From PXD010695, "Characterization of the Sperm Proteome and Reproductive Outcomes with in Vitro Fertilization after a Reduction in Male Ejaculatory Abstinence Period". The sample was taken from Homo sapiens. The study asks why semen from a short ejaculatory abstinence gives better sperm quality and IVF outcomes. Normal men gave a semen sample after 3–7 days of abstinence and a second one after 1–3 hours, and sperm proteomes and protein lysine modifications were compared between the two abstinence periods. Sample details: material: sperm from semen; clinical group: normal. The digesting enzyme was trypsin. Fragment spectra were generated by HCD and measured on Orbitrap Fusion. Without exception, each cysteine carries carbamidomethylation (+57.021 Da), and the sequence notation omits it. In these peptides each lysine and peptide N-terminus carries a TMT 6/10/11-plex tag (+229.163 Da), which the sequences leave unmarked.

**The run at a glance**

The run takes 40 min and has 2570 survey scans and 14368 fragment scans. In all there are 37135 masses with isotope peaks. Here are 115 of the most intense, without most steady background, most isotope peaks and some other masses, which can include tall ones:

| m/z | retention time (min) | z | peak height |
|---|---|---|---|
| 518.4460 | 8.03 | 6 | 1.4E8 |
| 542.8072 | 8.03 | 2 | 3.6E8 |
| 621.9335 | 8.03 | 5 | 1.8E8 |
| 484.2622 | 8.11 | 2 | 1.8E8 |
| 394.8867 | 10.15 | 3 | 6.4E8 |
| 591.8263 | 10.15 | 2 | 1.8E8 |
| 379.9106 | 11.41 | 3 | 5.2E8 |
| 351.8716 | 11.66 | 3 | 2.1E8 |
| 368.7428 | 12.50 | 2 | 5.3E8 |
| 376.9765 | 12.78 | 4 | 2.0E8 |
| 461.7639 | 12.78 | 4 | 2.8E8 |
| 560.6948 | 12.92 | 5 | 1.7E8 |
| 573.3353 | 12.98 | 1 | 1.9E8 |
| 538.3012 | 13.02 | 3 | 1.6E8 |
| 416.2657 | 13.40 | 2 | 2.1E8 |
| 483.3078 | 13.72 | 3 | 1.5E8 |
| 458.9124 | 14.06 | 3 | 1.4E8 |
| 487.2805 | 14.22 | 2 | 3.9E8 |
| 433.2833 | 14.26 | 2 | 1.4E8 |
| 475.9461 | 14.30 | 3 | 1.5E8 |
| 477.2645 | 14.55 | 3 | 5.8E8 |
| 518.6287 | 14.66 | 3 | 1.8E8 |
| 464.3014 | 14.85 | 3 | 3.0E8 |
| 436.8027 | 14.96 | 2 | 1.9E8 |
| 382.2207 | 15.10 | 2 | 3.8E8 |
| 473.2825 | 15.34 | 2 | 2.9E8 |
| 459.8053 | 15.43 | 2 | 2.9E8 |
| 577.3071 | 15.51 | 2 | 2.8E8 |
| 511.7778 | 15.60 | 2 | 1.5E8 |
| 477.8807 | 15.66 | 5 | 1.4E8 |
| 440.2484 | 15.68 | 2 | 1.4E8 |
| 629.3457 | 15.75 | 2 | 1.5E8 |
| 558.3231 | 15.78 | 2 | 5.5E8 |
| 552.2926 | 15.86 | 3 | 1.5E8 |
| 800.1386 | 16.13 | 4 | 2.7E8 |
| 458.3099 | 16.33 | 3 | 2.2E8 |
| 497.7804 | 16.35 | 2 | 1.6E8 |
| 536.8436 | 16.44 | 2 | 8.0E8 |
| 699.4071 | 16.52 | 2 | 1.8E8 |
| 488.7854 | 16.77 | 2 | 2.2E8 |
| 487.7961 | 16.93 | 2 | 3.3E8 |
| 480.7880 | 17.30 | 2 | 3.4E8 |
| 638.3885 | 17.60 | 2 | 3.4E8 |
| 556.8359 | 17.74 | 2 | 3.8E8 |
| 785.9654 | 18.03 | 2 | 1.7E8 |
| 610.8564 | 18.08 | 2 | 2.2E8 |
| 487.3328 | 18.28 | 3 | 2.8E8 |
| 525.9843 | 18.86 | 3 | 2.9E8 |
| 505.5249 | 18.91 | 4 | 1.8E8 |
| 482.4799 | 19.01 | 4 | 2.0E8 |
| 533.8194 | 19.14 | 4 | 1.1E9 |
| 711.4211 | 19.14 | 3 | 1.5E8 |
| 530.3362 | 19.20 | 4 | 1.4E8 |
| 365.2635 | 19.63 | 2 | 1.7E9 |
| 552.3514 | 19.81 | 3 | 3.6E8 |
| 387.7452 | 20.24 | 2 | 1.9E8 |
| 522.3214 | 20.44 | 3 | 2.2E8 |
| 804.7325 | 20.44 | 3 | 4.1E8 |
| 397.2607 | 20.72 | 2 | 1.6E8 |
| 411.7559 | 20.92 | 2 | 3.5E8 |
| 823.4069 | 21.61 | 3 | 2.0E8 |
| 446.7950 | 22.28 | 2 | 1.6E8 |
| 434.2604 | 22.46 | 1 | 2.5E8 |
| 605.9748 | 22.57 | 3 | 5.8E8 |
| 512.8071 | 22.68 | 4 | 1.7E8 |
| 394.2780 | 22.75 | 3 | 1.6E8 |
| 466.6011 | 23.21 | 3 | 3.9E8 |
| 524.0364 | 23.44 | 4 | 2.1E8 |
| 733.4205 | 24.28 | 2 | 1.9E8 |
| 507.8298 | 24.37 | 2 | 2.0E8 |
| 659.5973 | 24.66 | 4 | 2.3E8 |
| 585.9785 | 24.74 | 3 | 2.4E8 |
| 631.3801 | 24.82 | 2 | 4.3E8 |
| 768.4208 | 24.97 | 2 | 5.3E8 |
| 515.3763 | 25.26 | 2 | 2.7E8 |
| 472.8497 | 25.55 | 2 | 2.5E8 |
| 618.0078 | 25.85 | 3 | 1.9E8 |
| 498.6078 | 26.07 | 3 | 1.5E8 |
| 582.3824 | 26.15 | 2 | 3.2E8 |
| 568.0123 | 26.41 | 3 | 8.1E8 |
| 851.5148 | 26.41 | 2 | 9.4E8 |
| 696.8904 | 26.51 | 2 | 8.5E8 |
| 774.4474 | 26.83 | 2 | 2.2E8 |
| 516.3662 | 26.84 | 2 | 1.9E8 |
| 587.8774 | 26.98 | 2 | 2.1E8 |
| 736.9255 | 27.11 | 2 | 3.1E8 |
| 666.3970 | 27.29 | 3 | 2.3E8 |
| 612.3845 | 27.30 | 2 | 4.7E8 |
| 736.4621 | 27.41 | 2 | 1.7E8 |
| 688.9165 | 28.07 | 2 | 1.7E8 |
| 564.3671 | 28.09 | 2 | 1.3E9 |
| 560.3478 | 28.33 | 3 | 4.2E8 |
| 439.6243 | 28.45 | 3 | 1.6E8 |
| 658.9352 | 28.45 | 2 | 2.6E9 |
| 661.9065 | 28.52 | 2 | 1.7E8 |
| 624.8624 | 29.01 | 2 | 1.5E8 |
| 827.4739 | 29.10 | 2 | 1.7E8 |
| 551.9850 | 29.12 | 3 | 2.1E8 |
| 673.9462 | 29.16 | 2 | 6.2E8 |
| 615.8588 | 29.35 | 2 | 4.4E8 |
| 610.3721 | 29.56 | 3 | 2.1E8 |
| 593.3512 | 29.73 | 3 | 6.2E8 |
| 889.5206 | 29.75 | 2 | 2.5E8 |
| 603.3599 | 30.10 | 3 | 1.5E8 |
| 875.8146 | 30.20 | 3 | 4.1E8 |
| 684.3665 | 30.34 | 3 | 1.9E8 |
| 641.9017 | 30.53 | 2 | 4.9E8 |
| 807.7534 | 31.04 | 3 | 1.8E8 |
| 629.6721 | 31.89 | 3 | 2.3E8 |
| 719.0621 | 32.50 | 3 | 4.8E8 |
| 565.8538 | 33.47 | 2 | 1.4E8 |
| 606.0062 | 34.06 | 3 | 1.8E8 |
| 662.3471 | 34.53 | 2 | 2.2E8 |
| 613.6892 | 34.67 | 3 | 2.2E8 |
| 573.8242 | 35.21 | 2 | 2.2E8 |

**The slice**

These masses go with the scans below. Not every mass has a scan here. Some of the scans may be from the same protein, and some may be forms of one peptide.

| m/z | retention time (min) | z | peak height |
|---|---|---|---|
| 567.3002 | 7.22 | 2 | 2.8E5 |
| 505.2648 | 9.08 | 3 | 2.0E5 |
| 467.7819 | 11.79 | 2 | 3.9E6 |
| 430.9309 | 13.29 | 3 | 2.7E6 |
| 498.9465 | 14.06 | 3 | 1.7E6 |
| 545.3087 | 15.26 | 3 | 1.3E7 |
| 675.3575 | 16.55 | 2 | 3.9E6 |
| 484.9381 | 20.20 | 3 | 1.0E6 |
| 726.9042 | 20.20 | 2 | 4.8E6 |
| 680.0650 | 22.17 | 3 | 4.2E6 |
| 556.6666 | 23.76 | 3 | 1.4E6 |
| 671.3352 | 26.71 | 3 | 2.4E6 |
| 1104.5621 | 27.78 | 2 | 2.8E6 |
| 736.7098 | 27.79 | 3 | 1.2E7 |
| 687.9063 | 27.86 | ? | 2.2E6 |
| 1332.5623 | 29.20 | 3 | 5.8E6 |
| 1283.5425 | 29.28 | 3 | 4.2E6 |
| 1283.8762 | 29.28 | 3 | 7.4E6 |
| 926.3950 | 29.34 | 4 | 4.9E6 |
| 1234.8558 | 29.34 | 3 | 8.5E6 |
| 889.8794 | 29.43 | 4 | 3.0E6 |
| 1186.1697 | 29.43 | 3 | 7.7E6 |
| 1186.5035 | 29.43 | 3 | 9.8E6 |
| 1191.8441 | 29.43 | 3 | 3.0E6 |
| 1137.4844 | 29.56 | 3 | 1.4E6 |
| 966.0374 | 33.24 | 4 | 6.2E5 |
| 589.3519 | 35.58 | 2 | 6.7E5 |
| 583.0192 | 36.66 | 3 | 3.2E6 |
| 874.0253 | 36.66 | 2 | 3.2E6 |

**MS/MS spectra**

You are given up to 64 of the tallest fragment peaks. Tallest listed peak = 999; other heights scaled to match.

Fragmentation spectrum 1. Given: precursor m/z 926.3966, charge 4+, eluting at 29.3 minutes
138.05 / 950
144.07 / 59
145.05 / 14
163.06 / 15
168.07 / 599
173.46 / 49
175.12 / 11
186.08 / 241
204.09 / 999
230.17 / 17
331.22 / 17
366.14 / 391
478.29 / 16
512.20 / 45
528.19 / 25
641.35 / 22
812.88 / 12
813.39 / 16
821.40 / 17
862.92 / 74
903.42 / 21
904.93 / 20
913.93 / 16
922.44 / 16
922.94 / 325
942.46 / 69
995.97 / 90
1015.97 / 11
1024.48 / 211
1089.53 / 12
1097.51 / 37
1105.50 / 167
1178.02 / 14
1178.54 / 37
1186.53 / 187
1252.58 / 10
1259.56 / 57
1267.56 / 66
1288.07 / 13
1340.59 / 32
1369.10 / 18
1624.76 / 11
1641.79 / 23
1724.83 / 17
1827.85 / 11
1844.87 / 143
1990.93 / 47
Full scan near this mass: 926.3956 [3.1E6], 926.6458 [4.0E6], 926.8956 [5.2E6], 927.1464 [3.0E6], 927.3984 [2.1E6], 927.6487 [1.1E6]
Ranking: {"TFYWDFYTNR with an N-glycan of about 2061 Da, composition not settled": "fairly high"}
Peak annotations:
138.05,ox HexNAc fragment
144.07,ox HexNAc fragment
168.07,ox HexNAc-2H2O
175.12,y1
186.08,ox HexNAc-H2O
204.09,ox HexNAc
230.17,whole tag
331.22,b1
366.14,ox HexHexNAc
478.29,b2
512.20,ox HexHexNAcFuc
528.19,ox Hex2HexNAc
641.35,b3
821.40,Y0^2
922.94,Y1^2
942.46,b5
995.97,Y1+Fuc^2
1024.48,Y2^2
1089.53,b6
1097.51,Y2+Fuc^2
1105.50,Y3^2
1186.53,Y4^2
1252.58,b7
1267.56,Y5^2
1641.79,Y0
1844.87,Y1
1990.93,Y1+Fuc

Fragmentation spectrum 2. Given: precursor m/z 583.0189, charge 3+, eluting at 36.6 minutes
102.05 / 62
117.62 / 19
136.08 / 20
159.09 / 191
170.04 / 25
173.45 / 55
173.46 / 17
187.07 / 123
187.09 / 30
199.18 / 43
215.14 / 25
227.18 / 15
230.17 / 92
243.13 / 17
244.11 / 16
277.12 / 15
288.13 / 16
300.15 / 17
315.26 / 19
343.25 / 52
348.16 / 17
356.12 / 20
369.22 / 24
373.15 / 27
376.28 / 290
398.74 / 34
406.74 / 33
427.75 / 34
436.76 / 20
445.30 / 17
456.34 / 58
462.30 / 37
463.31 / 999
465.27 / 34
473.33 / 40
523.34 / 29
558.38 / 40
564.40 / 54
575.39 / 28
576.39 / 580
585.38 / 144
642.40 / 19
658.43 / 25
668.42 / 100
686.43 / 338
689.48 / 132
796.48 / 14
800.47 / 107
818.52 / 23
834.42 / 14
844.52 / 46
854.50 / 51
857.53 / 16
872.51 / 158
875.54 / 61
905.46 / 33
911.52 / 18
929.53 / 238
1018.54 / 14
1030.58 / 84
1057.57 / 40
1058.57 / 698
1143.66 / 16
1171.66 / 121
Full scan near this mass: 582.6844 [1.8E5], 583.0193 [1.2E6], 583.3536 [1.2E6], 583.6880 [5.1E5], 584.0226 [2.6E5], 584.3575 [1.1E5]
Ranking: {"ILETWGELLSK": "high"}
Peak annotations:
102.05,Imm-E
159.09,Imm-W
187.07,int(GE)
199.18,int(LL-CO)
215.14,int(LE-CO)
227.18,int(LL)
230.17,whole tag
243.13,int(LE)
244.11,int(WG)
288.13,int(TW)
300.15,int(GEL)
315.26,a1
343.25,b1
373.15,int(WGE)
376.28,y1
445.30,y2-H2O
456.34,b2
463.31,y2
558.38,y3-H2O
576.39,y3
585.38,b3
658.43,a4
668.42,b4-H2O
686.43,b4
689.48,y4
818.52,y5
844.52,a5
854.50,b5-H2O
857.53,y6-H2O
872.51,b5
875.54,y6
911.52,b6-H2O
929.53,b6
1030.58,a7
1058.57,b7
1143.66,a8
1171.66,b8

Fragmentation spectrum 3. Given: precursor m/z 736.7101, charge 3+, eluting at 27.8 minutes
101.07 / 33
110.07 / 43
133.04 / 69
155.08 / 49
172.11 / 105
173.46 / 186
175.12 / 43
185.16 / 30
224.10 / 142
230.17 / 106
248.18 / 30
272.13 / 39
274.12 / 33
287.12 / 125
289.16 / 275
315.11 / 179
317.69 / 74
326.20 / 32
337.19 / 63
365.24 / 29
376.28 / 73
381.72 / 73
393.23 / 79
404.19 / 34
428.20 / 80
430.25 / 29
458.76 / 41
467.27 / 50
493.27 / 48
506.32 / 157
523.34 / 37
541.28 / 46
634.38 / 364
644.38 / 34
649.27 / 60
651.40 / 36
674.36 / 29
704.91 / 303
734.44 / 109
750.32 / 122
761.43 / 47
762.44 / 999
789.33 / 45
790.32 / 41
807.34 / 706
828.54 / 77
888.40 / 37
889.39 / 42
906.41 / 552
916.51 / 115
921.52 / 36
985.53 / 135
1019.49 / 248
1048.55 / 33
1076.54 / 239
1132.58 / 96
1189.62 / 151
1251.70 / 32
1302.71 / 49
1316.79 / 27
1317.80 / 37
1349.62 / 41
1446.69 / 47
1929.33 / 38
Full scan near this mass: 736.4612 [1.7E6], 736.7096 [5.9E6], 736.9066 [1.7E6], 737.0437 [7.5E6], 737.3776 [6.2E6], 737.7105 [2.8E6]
Ranking: {"YLQQPGCLLVGTNMDNR": "high"}
Peak annotations:
101.07,Imm-Q
133.04,Imm-C(cam)
155.08,int(PG)
175.12,y1
230.17,whole tag
272.13,y2-NH3
274.12,int(CL)
289.16,y2
315.11,int(PGC)
365.24,a1
393.23,b1
404.19,y3
428.20,int(PGCL)
506.32,b2
541.28,int(PGCLL)
634.38,b3
649.27,y5
734.44,a4
750.32,y6
762.44,b4
789.33,y7-H2O
790.32,y7-NH3
807.34,y7
888.40,y8-H2O
889.39,y8-NH3
906.41,y8
916.51,b6
1019.49,y9
1048.55,a7
1076.54,b7
1132.58,y10
1189.62,b8
1302.71,b9
1349.62,y12
1446.69,y13

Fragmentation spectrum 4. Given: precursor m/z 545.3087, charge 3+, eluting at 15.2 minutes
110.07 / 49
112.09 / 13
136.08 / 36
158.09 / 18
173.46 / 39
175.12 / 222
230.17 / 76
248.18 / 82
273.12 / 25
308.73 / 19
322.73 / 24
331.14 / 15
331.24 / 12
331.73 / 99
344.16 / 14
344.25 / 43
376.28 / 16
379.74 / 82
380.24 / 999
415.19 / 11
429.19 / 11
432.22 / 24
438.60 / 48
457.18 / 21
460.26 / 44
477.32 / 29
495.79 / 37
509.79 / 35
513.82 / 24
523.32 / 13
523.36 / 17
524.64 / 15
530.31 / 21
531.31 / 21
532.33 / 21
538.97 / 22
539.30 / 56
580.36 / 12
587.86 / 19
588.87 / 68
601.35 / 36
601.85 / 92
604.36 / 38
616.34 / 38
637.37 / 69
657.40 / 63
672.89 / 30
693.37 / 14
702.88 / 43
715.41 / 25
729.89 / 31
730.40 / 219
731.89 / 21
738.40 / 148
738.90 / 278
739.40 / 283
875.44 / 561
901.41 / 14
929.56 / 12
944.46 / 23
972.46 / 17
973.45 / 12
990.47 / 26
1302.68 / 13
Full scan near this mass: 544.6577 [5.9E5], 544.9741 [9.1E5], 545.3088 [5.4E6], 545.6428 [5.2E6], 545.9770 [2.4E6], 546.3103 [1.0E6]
Ranking: {"GKN(deam)CVAIAADR": "high"}
Peak annotations:
112.09,Imm-R-NH3
158.09,y1-NH3
175.12,y1
230.17,whole tag
273.12,y2-NH3
322.73,b2^2
331.14,int(CVA)
344.16,y3-NH3
380.24,b3^2
415.19,y4-NH3
432.22,y4
460.26,b4^2
509.79,b5^2
539.30,precursor-H2O^3
601.85,b7^2
616.34,y6
637.37,b8^2
672.89,b9^2
715.41,y7
730.40,b10^2
875.44,y8
972.46,y9-H2O
973.45,y9-NH3
990.47,y9

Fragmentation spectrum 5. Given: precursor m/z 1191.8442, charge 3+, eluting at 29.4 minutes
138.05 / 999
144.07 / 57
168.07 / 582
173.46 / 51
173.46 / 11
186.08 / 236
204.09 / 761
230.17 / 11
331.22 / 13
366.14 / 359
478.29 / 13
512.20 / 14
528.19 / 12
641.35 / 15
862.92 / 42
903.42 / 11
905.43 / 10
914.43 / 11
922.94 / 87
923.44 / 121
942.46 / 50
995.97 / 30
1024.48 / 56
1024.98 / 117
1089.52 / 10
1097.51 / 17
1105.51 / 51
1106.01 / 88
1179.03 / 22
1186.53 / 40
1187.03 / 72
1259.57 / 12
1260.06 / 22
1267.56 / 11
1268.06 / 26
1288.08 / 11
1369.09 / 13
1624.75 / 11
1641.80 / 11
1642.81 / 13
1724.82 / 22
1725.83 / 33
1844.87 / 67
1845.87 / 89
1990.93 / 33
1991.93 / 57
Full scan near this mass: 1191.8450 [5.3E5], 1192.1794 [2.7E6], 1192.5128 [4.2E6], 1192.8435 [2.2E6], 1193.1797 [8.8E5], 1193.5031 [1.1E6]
Ranking: {"TFYWDFYTNR, glycosylated (about 1931 Da of glycan, composition uncertain), taking the precursor as the M+1 isotope peak": "fairly high"}
Peak annotations:
138.05,ox HexNAc fragment
144.07,ox HexNAc fragment
168.07,ox HexNAc-2H2O
186.08,ox HexNAc-H2O
204.09,ox HexNAc
230.17,whole tag
331.22,b1
366.14,ox HexHexNAc
478.29,b2
512.20,ox HexHexNAcFuc
528.19,ox Hex2HexNAc
641.35,b3
922.94,Y1^2
923.44,Y1^2 13C
942.46,b5
995.97,Y1+Fuc^2
1024.48,Y2^2
1024.98,Y2^2 13C
1089.52,b6
1097.51,Y2+Fuc^2
1105.51,Y3^2
1106.01,Y3^2 13C
1186.53,Y4^2
1187.03,Y4^2 13C
1267.56,Y5^2
1268.06,Y5^2 13C
1641.80,Y0
1642.81,Y0 13C
1844.87,Y1
1845.87,Y1 13C
1990.93,Y1+Fuc
1991.93,Y1+Fuc 13C

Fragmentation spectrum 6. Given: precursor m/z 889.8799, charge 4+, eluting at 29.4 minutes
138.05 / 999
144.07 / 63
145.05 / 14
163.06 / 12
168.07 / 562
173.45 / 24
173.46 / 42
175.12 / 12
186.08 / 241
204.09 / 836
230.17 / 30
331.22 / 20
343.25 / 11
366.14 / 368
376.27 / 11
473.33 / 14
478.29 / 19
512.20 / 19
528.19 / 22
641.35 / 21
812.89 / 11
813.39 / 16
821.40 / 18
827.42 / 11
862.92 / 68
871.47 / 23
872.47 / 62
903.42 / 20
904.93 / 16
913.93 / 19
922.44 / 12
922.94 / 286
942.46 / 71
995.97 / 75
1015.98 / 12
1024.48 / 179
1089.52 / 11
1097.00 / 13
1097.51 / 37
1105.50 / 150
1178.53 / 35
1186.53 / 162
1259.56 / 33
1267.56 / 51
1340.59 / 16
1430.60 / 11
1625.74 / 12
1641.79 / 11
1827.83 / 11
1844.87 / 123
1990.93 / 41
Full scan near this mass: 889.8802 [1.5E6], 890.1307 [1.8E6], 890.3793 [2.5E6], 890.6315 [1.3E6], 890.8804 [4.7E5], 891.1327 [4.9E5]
Ranking: {"TFYWDFYTNR with an N-glycan of about 1915 Da, composition not settled": "fairly high"}
Peak annotations:
138.05,ox HexNAc fragment
144.07,ox HexNAc fragment
168.07,ox HexNAc-2H2O
175.12,y1
186.08,ox HexNAc-H2O
204.09,ox HexNAc
230.17,whole tag
331.22,b1
366.14,ox HexHexNAc
478.29,b2
512.20,ox HexHexNAcFuc
528.19,ox Hex2HexNAc
641.35,b3
821.40,Y0^2
827.42,b4
922.94,Y1^2
942.46,b5
995.97,Y1+Fuc^2
1024.48,Y2^2
1089.52,b6
1097.51,Y2+Fuc^2
1105.50,Y3^2
1186.53,Y4^2
1267.56,Y5^2
1641.79,Y0
1844.87,Y1
1990.93,Y1+Fuc

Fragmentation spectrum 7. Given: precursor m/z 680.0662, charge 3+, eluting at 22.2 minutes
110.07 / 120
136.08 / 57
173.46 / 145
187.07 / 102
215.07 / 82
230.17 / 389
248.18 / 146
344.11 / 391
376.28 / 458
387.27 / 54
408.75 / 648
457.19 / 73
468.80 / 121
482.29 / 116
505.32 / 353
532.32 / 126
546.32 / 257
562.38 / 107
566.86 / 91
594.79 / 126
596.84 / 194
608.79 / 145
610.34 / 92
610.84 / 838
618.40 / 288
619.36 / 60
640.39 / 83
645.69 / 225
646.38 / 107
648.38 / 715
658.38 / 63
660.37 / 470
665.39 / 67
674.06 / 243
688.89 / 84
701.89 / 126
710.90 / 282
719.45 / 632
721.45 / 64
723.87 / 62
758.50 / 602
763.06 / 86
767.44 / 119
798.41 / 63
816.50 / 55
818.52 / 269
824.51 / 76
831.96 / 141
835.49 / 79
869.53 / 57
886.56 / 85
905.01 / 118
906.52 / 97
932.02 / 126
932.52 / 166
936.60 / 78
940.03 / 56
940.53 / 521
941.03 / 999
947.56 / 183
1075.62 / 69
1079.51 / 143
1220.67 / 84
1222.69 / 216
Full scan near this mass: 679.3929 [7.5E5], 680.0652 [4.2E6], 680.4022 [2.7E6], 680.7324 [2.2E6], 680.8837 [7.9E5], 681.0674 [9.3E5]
Ranking: {"NKDFQEVTLEK": "high"}
Peak annotations:
230.17,whole tag
376.28,y1
408.75,b3^2
482.29,b4^2
505.32,y2
546.32,b5^2
610.84,b6^2
618.40,y3
660.37,b7^2
674.06,precursor-H2O^3
701.89,b8-H2O^2
710.90,b8^2
719.45,y4
767.44,b9^2
816.50,b3
818.52,y5
831.96,b10^2
947.56,y6
1075.62,y7
1220.67,b6
1222.69,y8

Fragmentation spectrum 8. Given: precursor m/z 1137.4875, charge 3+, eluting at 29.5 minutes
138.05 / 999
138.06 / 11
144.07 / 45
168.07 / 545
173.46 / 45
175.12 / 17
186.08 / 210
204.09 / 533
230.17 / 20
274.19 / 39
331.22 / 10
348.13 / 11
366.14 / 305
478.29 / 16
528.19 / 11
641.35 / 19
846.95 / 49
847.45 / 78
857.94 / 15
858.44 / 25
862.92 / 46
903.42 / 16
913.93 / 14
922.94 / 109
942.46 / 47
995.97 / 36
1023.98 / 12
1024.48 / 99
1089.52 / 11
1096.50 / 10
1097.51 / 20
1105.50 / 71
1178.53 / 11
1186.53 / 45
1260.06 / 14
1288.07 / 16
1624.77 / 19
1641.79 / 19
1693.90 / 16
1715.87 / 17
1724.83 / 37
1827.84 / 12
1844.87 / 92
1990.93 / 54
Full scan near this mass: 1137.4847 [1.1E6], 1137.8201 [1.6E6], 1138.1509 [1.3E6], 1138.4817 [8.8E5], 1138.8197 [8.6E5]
Ranking: {"TFYWDFYTN(HexNAc4Hex5Fuc1)R": "fairly high"}
Peak annotations:
138.05,ox HexNAc fragment
144.07,ox HexNAc fragment
168.07,ox HexNAc-2H2O
175.12,y1
186.08,ox HexNAc-H2O
204.09,ox HexNAc
230.17,whole tag
331.22,b1
366.14,ox HexHexNAc
478.29,b2
528.19,ox Hex2HexNAc
641.35,b3
922.94,Y1^2
942.46,b5
995.97,Y1+Fuc^2
1024.48,Y2^2
1089.52,b6
1097.51,Y2+Fuc^2
1105.50,Y3^2
1186.53,Y4^2
1641.79,Y0
1844.87,Y1
1990.93,Y1+Fuc

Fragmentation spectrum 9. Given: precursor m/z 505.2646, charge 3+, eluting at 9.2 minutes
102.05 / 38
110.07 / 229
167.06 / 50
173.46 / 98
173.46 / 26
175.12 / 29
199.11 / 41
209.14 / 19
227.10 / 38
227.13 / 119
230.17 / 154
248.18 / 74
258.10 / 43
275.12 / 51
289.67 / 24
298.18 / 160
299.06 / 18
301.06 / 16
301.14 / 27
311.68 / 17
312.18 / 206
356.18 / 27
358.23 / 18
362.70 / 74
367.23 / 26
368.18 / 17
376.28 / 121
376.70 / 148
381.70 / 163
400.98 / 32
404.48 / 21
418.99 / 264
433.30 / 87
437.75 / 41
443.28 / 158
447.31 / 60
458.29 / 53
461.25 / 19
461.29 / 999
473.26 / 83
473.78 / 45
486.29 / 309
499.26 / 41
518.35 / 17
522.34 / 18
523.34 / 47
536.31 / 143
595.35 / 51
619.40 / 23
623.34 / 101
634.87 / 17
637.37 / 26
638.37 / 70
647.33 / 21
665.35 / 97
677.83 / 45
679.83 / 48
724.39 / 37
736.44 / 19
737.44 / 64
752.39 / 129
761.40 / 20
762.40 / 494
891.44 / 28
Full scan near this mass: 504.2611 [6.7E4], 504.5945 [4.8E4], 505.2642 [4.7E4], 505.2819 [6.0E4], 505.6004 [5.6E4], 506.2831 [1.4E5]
Ranking: {"AGQHEPECK": "high"}
Peak annotations:
102.05,Imm-E
110.07,Imm-H
230.17,whole tag
312.18,b4^2
358.23,b2
368.18,b5-NH3^2
376.28,y1
376.70,b5^2
381.70,y4^2
458.29,a3
486.29,b3
499.26,precursor-H2O^3
536.31,y2
595.35,a4
623.34,b4
647.33,y3-H2O
665.35,y3
724.39,a5
752.39,b5
762.40,y4
891.44,y5

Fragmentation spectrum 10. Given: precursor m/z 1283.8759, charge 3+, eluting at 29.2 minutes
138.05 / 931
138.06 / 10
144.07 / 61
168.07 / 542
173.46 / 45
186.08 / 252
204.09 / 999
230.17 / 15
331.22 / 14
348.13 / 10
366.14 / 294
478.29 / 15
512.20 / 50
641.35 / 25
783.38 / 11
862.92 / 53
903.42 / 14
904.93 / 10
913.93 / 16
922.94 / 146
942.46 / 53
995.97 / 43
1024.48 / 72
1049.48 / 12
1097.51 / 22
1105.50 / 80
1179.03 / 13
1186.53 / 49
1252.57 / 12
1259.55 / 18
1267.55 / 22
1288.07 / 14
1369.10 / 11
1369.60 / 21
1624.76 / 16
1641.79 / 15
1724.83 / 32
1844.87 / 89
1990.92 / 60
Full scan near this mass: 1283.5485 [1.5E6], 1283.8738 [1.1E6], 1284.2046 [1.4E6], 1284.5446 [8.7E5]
Ranking: {"TFYWDFYTNR plus an N-glycan near 2206 Da; its composition is open, taking the precursor as the M+2 isotope peak": "fairly high"}
Peak annotations:
138.05,ox HexNAc fragment
144.07,ox HexNAc fragment
168.07,ox HexNAc-2H2O
186.08,ox HexNAc-H2O
204.09,ox HexNAc
230.17,whole tag
331.22,b1
366.14,ox HexHexNAc
478.29,b2
512.20,ox HexHexNAcFuc
641.35,b3
922.94,Y1^2
942.46,b5
995.97,Y1+Fuc^2
1024.48,Y2^2
1097.51,Y2+Fuc^2
1105.50,Y3^2
1186.53,Y4^2
1267.55,Y5^2
1641.79,Y0
1844.87,Y1
1990.92,Y1+Fuc

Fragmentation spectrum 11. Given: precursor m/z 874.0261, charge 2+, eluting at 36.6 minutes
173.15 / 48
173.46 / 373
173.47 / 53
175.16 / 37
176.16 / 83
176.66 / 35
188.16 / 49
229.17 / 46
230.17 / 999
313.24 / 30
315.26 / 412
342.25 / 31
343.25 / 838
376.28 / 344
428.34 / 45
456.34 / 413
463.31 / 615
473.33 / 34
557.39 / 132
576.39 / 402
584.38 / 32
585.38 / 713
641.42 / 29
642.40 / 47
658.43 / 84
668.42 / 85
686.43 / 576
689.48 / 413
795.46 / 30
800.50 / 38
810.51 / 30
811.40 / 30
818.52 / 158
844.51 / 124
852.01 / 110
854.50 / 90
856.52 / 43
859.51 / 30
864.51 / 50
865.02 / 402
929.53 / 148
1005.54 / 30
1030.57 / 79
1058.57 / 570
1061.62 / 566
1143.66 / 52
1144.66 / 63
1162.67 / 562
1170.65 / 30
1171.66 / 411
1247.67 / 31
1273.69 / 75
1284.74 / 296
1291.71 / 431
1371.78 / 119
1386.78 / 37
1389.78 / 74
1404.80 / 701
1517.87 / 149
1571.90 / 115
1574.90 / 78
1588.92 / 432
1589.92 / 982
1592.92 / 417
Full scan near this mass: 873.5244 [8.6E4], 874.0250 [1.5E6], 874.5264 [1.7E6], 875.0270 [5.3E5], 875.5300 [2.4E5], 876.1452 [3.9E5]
The same neutral mass as scan 2, at another charge and at about the same time. The peaks in common include scan 2's b6, b7, b8, y1, y2, y3, y4 and y5.
Ranking: {"ILETWGELLSK": "high"}
Peak annotations:
230.17,whole tag
315.26,a1
343.25,b1
376.28,y1
428.34,a2
456.34,b2
463.31,y2
557.39,a3
576.39,y3
585.38,b3
658.43,a4
668.42,b4-H2O
686.43,b4
689.48,y4
818.52,y5
854.50,b5-H2O
865.02,precursor-H2O^2
929.53,b6
1030.57,a7
1058.57,b7
1061.62,y7
1143.66,a8
1144.66,y8-H2O
1162.67,y8
1171.66,b8
1273.69,y9-H2O
1284.74,b9
1291.71,y9
1371.78,b10
1386.78,y10-H2O
1404.80,y10

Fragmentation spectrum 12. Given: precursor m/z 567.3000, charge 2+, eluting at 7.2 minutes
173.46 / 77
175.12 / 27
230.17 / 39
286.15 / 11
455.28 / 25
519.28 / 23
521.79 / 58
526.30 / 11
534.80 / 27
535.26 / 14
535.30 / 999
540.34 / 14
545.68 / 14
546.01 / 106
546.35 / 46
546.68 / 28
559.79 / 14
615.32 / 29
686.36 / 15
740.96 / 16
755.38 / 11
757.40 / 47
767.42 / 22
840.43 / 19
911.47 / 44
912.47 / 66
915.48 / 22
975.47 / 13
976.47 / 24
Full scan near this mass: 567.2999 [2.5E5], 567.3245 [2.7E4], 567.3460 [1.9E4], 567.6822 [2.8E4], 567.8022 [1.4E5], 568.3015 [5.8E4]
Ranking: {"M(ox)AAPSQQR": "fairly high"}
Peak annotations:
175.12,y1
230.17,whole tag
286.15,y2-NH3
455.28,b3-CH4SO
519.28,b3
535.30,precursor-CH4SO^2
615.32,y5
686.36,y6
757.40,y7
767.42,b6-CH4SO

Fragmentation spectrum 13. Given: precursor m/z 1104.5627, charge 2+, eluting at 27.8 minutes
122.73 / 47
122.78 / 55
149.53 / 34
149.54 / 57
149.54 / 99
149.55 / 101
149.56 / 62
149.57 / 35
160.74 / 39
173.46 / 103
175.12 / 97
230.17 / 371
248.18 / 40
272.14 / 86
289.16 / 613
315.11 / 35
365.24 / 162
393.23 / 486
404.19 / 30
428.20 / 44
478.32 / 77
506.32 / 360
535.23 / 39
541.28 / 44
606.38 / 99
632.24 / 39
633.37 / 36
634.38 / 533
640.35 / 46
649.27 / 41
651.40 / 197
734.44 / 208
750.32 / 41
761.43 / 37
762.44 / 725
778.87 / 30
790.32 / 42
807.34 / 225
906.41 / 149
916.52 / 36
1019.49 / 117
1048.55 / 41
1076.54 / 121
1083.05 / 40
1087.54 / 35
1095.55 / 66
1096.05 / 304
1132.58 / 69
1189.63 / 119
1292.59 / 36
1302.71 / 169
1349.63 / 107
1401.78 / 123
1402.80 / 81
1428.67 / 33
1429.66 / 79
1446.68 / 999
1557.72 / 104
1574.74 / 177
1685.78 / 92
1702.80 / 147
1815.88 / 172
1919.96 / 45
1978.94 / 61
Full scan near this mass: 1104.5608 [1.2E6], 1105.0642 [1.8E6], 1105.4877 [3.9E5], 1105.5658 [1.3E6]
The same neutral mass as scan 3, in a different charge state and at about the same time. Shared peaks include that scan's y5, y6, y7, y8, y9, y10, y12 and y13.
Ranking: {"YLQQPGCLLVGTNMDNR": "high"}
Peak annotations:
175.12,y1
230.17,whole tag
272.14,y2-NH3
289.16,y2
315.11,int(PGC)
365.24,a1
393.23,b1
404.19,y3
428.20,int(PGCL)
478.32,a2
506.32,b2
535.23,y4
541.28,int(PGCLL)
606.38,a3
632.24,y5-NH3
634.38,b3
640.35,int(PGCLLV)
649.27,y5
734.44,a4
750.32,y6
762.44,b4
778.87,y14-H2O^2
790.32,y7-NH3
807.34,y7
906.41,y8
916.52,b6
1019.49,y9
1048.55,a7
1076.54,b7
1095.55,precursor-H2O^2
1096.05,precursor-NH3^2
1132.58,y10
1189.63,b8
1302.71,b9
1349.63,y12
1401.78,b10
1428.67,y13-H2O
1429.66,y13-NH3
1446.68,y13
1557.72,y14-NH3
1574.74,y14
1685.78,y15-NH3
1702.80,y15
1815.88,y16
1919.96,b15

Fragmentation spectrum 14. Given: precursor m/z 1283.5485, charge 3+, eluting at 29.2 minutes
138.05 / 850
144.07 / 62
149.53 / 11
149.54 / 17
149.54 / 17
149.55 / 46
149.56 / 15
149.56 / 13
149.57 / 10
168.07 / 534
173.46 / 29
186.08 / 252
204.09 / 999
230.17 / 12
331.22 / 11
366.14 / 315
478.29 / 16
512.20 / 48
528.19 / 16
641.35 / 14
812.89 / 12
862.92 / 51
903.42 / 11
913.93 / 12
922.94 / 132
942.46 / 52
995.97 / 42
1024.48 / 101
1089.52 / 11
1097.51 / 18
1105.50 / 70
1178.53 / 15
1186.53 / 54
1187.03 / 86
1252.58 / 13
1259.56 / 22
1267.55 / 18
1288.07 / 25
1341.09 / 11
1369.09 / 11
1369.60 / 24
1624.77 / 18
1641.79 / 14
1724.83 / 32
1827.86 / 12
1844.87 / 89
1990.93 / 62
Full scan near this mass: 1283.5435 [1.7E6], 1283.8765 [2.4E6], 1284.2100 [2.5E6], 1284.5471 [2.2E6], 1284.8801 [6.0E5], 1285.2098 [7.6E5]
Ranking: {"TFYWDFYTNR carrying about 2206 Da of N-glycan of unsettled composition, taking the precursor as the M+1 isotope peak": "fairly high"}
Peak annotations:
138.05,ox HexNAc fragment
144.07,ox HexNAc fragment
168.07,ox HexNAc-2H2O
186.08,ox HexNAc-H2O
204.09,ox HexNAc
230.17,whole tag
331.22,b1
366.14,ox HexHexNAc
478.29,b2
512.20,ox HexHexNAcFuc
528.19,ox Hex2HexNAc
641.35,b3
922.94,Y1^2
942.46,b5
995.97,Y1+Fuc^2
1024.48,Y2^2
1089.52,b6
1097.51,Y2+Fuc^2
1105.50,Y3^2
1186.53,Y4^2
1187.03,Y4^2 13C
1252.58,b7
1267.55,Y5^2
1641.79,Y0
1844.87,Y1
1990.93,Y1+Fuc

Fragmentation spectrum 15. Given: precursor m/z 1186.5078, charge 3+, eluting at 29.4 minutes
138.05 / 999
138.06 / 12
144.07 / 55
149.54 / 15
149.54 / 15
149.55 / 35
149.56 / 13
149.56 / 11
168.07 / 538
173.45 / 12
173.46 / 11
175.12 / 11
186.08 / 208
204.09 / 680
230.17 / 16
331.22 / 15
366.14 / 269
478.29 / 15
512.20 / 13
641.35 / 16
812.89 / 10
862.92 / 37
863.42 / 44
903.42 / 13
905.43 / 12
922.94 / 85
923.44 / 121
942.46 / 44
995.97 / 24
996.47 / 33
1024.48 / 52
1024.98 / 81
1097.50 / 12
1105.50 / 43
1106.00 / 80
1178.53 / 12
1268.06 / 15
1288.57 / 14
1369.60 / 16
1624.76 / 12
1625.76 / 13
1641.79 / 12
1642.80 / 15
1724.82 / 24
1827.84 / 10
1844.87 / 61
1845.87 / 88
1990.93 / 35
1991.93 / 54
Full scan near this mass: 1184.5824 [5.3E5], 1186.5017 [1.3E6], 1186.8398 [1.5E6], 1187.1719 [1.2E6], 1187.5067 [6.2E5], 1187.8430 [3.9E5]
Ranking: {"TFYWDFYTNR carrying about 1915 Da of N-glycan of unsettled composition, taking the precursor as the M+1 isotope peak": "fairly high"}
Peak annotations:
138.05,ox HexNAc fragment
144.07,ox HexNAc fragment
168.07,ox HexNAc-2H2O
175.12,y1
186.08,ox HexNAc-H2O
204.09,ox HexNAc
230.17,whole tag
331.22,b1
366.14,ox HexHexNAc
478.29,b2
512.20,ox HexHexNAcFuc
641.35,b3
922.94,Y1^2
923.44,Y1^2 13C
942.46,b5
995.97,Y1+Fuc^2
996.47,Y1+Fuc^2 13C
1024.48,Y2^2
1024.98,Y2^2 13C
1097.50,Y2+Fuc^2
1105.50,Y3^2
1106.00,Y3^2 13C
1641.79,Y0
1642.80,Y0 13C
1844.87,Y1
1845.87,Y1 13C
1990.93,Y1+Fuc
1991.93,Y1+Fuc 13C

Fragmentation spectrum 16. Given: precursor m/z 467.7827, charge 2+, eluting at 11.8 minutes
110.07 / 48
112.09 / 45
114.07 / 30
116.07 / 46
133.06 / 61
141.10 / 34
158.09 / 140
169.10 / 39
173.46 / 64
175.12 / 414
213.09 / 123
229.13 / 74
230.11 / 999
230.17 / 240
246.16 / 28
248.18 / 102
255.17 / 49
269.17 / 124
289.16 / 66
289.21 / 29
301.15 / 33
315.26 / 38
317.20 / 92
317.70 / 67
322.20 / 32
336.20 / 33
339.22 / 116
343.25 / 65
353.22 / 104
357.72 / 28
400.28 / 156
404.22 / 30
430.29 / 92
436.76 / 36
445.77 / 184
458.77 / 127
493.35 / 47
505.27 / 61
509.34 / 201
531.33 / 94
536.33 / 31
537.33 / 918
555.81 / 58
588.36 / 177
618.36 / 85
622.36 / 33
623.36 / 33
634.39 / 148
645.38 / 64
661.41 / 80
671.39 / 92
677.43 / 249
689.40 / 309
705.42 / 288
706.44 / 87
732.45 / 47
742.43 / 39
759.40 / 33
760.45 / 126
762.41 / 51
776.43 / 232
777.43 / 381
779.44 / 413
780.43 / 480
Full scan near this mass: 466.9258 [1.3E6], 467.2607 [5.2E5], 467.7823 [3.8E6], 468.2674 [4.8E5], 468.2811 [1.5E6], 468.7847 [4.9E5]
Ranking: {"SLTGTAR": "high"}
Peak annotations:
112.09,Imm-R-NH3
158.09,y1-NH3
175.12,y1
229.13,y2-NH3
230.11,int(GTA)
230.17,whole tag
246.16,y2
289.21,a1
317.20,b1
404.22,y4
430.29,b2
458.77,precursor-H2O^2
505.27,y5
531.33,b3
588.36,b4
618.36,y6
661.41,a5
671.39,b5-H2O
689.40,b5
742.43,b6-H2O
760.45,b6

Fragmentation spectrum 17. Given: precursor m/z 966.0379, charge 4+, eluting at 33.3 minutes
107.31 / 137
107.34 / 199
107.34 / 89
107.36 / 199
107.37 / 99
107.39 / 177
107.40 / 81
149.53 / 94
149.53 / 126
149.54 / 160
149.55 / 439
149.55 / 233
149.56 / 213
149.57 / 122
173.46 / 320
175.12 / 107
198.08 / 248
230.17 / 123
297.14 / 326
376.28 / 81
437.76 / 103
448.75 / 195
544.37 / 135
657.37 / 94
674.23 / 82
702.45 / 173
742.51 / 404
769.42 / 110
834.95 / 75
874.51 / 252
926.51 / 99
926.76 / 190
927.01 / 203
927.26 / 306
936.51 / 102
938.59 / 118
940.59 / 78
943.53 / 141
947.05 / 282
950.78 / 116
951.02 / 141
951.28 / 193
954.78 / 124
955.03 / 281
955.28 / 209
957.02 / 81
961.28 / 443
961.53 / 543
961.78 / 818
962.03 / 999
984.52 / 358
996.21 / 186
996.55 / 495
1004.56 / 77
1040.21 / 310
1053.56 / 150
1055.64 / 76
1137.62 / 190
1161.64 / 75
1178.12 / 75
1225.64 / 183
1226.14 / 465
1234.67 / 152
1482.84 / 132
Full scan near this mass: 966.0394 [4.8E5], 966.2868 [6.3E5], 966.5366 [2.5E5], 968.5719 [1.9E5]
Ranking: none found

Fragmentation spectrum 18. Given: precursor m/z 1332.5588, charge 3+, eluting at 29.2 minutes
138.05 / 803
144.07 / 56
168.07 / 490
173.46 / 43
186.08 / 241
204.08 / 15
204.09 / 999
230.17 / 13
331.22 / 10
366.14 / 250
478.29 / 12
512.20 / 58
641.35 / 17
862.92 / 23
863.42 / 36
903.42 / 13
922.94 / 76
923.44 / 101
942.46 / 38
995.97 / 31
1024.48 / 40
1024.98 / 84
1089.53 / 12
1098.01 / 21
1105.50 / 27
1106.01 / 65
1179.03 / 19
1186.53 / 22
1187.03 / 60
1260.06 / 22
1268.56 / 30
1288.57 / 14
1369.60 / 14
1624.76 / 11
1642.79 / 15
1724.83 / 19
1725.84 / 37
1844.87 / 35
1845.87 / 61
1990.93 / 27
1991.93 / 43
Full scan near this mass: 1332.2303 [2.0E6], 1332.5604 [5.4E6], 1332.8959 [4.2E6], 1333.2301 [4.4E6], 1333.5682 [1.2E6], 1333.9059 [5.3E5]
Ranking: {"TFYWDFYTNR, glycosylated (about 2353 Da of glycan, composition uncertain), taking the precursor as the M+1 isotope peak": "fairly high"}
Peak annotations:
138.05,ox HexNAc fragment
144.07,ox HexNAc fragment
168.07,ox HexNAc-2H2O
186.08,ox HexNAc-H2O
204.09,ox HexNAc
230.17,whole tag
331.22,b1
366.14,ox HexHexNAc
478.29,b2
641.35,b3
922.94,Y1^2
923.44,Y1^2 13C
942.46,b5
1024.48,Y2^2
1024.98,Y2^2 13C
1089.53,b6
1105.50,Y3^2
1106.01,Y3^2 13C
1186.53,Y4^2
1187.03,Y4^2 13C
1844.87,Y1
1845.87,Y1 13C

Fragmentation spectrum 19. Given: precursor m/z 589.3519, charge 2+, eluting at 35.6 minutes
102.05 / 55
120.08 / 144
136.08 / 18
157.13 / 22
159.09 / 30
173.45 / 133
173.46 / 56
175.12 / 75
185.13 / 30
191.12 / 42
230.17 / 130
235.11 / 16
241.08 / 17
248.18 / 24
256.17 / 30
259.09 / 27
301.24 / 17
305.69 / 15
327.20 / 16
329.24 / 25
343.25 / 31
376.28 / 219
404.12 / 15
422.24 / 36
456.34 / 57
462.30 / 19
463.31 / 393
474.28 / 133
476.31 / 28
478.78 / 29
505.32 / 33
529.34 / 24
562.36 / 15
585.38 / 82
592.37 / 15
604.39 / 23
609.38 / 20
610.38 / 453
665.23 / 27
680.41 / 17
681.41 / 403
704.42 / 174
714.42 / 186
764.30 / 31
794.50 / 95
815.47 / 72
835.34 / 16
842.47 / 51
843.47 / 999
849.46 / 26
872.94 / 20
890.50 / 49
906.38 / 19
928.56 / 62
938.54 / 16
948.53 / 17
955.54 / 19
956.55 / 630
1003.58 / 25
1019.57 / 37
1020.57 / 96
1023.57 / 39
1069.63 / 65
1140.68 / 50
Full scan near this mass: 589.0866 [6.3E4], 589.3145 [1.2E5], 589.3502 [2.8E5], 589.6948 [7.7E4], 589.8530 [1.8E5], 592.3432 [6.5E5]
Ranking: {"VFLDWLR": "fairly high"}
Peak annotations:
120.08,Imm-F
159.09,Imm-W
175.12,y1
230.17,whole tag
301.24,a1
329.24,b1
474.28,y3
476.31,b2
704.42,b4
849.46,y6
890.50,b5
1003.58,b6

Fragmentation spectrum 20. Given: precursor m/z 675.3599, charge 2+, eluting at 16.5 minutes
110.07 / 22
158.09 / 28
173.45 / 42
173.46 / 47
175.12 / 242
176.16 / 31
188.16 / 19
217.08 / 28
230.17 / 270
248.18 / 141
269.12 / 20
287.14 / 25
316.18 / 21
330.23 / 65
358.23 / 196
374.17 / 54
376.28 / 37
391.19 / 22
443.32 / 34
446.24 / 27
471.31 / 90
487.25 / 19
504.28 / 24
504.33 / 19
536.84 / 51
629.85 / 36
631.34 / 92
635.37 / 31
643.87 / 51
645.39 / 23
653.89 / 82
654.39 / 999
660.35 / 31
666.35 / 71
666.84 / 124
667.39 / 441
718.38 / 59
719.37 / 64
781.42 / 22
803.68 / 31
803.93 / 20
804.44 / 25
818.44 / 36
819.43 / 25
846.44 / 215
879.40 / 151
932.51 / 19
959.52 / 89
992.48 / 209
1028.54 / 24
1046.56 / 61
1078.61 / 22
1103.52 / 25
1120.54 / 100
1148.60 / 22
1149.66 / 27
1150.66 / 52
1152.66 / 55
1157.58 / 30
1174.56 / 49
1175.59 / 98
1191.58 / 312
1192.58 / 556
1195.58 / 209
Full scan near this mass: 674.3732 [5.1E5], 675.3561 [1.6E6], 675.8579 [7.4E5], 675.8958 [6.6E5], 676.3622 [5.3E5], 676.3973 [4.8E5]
Ranking: {"QICSQLSER": "high"}
Peak annotations:
158.09,y1-NH3
175.12,y1
230.17,whole tag
287.14,y2-NH3
330.23,a1
358.23,b1
374.17,y3-NH3
391.19,y3
443.32,a2
471.31,b2
487.25,y4-NH3
504.28,y4
631.34,b3
666.35,precursor-H2O^2
666.84,precursor-NH3^2
718.38,b4
719.37,y6
818.44,a5
846.44,b5
879.40,y7
959.52,b6
992.48,y8
1028.54,b7-H2O
1046.56,b7
1157.58,b8-H2O
1175.59,b8

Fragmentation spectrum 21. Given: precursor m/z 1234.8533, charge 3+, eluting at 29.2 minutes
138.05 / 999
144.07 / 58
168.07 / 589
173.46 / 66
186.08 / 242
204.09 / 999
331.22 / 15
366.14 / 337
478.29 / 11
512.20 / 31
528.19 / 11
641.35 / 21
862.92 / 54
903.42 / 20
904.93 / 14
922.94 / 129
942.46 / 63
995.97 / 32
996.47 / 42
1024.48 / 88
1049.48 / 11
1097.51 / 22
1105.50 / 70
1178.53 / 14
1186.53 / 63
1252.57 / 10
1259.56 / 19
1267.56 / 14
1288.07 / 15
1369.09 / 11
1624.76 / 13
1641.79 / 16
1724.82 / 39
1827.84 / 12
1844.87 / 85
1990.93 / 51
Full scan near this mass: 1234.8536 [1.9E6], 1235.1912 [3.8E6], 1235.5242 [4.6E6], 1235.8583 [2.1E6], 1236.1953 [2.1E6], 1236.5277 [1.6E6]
Ranking: {"TFYWDFYTNR with an N-glycan of about 2061 Da, composition not settled": "fairly high"}
Peak annotations:
138.05,ox HexNAc fragment
144.07,ox HexNAc fragment
168.07,ox HexNAc-2H2O
186.08,ox HexNAc-H2O
204.09,ox HexNAc
331.22,b1
366.14,ox HexHexNAc
478.29,b2
512.20,ox HexHexNAcFuc
528.19,ox Hex2HexNAc
641.35,b3
922.94,Y1^2
942.46,b5
995.97,Y1+Fuc^2
996.47,Y1+Fuc^2 13C
1024.48,Y2^2
1097.51,Y2+Fuc^2
1105.50,Y3^2
1186.53,Y4^2
1267.56,Y5^2
1641.79,Y0
1844.87,Y1
1990.93,Y1+Fuc

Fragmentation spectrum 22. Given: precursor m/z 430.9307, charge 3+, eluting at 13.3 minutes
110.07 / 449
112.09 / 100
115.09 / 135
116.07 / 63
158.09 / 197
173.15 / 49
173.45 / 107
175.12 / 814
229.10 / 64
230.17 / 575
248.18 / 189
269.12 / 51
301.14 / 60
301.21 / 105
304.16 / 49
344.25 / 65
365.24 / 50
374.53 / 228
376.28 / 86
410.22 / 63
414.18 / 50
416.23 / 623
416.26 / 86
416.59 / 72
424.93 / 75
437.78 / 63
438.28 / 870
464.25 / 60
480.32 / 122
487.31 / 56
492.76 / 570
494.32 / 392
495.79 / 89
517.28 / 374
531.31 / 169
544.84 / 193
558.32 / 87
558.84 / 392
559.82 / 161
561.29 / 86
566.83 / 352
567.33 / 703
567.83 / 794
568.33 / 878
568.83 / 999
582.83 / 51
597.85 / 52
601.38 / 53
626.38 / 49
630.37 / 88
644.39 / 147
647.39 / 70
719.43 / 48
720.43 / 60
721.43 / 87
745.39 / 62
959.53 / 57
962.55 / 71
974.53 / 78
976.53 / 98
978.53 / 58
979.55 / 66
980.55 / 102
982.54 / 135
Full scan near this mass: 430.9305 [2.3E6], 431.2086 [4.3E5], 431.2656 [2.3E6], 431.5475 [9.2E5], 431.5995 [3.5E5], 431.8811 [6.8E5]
Ranking: {"ADTLKER": "high"}
Peak annotations:
112.09,Imm-R-NH3
158.09,y1-NH3
175.12,y1
230.17,whole tag
301.21,b1
304.16,y2
416.23,b2
424.93,precursor-H2O^3
438.28,y5^2
494.32,b5^2
495.79,y6^2
517.28,b3
558.84,b6^2
630.37,b4
644.39,y3-NH3

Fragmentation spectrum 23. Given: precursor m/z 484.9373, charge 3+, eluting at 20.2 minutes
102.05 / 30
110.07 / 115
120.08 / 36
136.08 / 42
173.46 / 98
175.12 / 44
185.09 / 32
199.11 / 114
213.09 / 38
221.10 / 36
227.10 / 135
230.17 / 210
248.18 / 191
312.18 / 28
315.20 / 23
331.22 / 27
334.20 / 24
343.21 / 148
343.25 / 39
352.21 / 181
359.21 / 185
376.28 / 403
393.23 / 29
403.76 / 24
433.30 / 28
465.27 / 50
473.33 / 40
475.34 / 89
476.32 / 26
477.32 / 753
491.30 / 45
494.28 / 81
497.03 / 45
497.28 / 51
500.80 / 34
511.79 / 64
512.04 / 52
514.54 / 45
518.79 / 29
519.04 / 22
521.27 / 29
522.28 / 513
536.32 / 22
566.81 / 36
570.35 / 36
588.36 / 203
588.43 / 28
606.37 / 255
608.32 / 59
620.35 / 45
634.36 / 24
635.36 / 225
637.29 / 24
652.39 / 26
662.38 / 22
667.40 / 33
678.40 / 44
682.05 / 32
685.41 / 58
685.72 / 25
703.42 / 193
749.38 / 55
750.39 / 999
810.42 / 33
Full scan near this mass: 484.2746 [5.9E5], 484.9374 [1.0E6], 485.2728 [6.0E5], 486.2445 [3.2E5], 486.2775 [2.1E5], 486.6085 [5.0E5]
Ranking: {"EYIDPETK": "high"}
Peak annotations:
102.05,Imm-E
136.08,Imm-Y
185.09,int(DP-CO)
199.11,int(PE-CO)
213.09,int(DP)
227.10,int(PE)
230.17,whole tag
331.22,a1
343.21,y4-H2O^2
352.21,y4^2
359.21,b1
376.28,y1
477.32,y2
494.28,a2
522.28,b2
588.36,y3-H2O
606.37,y3
635.36,b3
685.41,y4-H2O
703.42,y4
750.39,b4

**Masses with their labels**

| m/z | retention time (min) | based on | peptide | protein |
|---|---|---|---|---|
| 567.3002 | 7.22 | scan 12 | M(ox)AAPSQQR | CIAO3 |
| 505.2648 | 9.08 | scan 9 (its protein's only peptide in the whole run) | AGQHEPECK | C4orf51 (rests on one peptide) |
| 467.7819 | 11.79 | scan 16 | SLTGTAR | CSNK1G1 (or a close relative) |
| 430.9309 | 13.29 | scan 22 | ADTLKER | CSNK1G1 (or a close relative) |
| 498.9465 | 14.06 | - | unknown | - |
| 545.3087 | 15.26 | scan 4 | GKN(deam)CVAIAADR | PSMB3 |
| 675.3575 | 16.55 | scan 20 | QICSQLSER | RABGAP1 |
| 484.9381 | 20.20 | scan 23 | EYIDPETK | CSNK1G1 (or a close relative) |
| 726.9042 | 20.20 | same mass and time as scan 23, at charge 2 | EYIDPETK | CSNK1G1 (or a close relative) |
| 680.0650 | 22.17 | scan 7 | NKDFQEVTLEK | CIAO3 (or a close relative) |
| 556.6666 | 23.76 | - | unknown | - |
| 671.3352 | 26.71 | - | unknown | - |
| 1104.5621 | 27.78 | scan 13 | YLQQPGCLLVGTNMDNR | PGP |
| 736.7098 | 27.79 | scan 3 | YLQQPGCLLVGTNMDNR | PGP |
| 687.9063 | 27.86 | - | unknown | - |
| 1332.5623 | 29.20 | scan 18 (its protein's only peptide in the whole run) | TFYWDFYTNR, glycosylated (about 2353 Da of glycan, composition uncertain), taking the precursor as the M+1 isotope peak | PIP (rests on one peptide) |
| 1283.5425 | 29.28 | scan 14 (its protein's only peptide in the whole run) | TFYWDFYTNR carrying about 2206 Da of N-glycan of unsettled composition, taking the precursor as the M+1 isotope peak | PIP (rests on one peptide) |
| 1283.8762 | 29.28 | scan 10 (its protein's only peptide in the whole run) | TFYWDFYTNR, glycosylated (about 2206 Da of glycan, composition uncertain), taking the precursor as the M+2 isotope peak | PIP (rests on one peptide) |
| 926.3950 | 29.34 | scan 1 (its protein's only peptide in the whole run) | TFYWDFYTNR with an N-glycan of about 2061 Da, composition not settled | PIP (rests on one peptide) |
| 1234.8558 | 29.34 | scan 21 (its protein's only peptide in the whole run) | TFYWDFYTNR plus an N-glycan near 2061 Da; its composition is open | PIP (rests on one peptide) |
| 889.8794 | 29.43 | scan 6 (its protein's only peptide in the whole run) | TFYWDFYTNR with an N-glycan of about 1915 Da, composition not settled | PIP (rests on one peptide) |
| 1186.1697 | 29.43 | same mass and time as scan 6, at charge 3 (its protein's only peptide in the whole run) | TFYWDFYTNR carrying about 1915 Da of N-glycan of unsettled composition | PIP (rests on one peptide) |
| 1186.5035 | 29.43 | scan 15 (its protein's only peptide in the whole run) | TFYWDFYTNR with an N-glycan of about 1915 Da, composition not settled, taking the precursor as the M+1 isotope peak | PIP (rests on one peptide) |
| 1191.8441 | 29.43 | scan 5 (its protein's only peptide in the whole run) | TFYWDFYTNR, glycosylated (about 1931 Da of glycan, composition uncertain), taking the precursor as the M+1 isotope peak | PIP (rests on one peptide) |
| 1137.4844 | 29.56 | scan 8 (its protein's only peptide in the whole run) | TFYWDFYTN(HexNAc4Hex5Fuc1)R | PIP (rests on one peptide) |
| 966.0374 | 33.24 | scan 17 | unknown | - |
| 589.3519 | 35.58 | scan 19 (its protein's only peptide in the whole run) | VFLDWLR | SMG5 (rests on one peptide) |
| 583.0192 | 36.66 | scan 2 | ILETWGELLSK | RABGAP1 |
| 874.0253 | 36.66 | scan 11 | ILETWGELLSK | RABGAP1 |

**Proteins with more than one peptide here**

- Scans 2, 11 and 20: 2 peptides of Rab GTPase-activating protein 1 (RABGAP1, Q9Y3P9). These scans cover residues 537-547 and 939-947 of its 1069 residues.
- Scans 7 and 12: 2 peptides of Cytosolic iron-sulfur assembly component 3 (CIAO3, Q9H6Q4). These scans cover residues 103-110 and 346-356 of its 476 residues. 1 of the peptides could also come from a close relative.
- Scans 16, 22 and 23: 3 peptides of Casein kinase I isoform gamma-1 (CSNK1G1, Q9HCP0). These scans cover residues 193-200, 210-216 and 256-262 of its 422 residues. Each could also come from a close relative.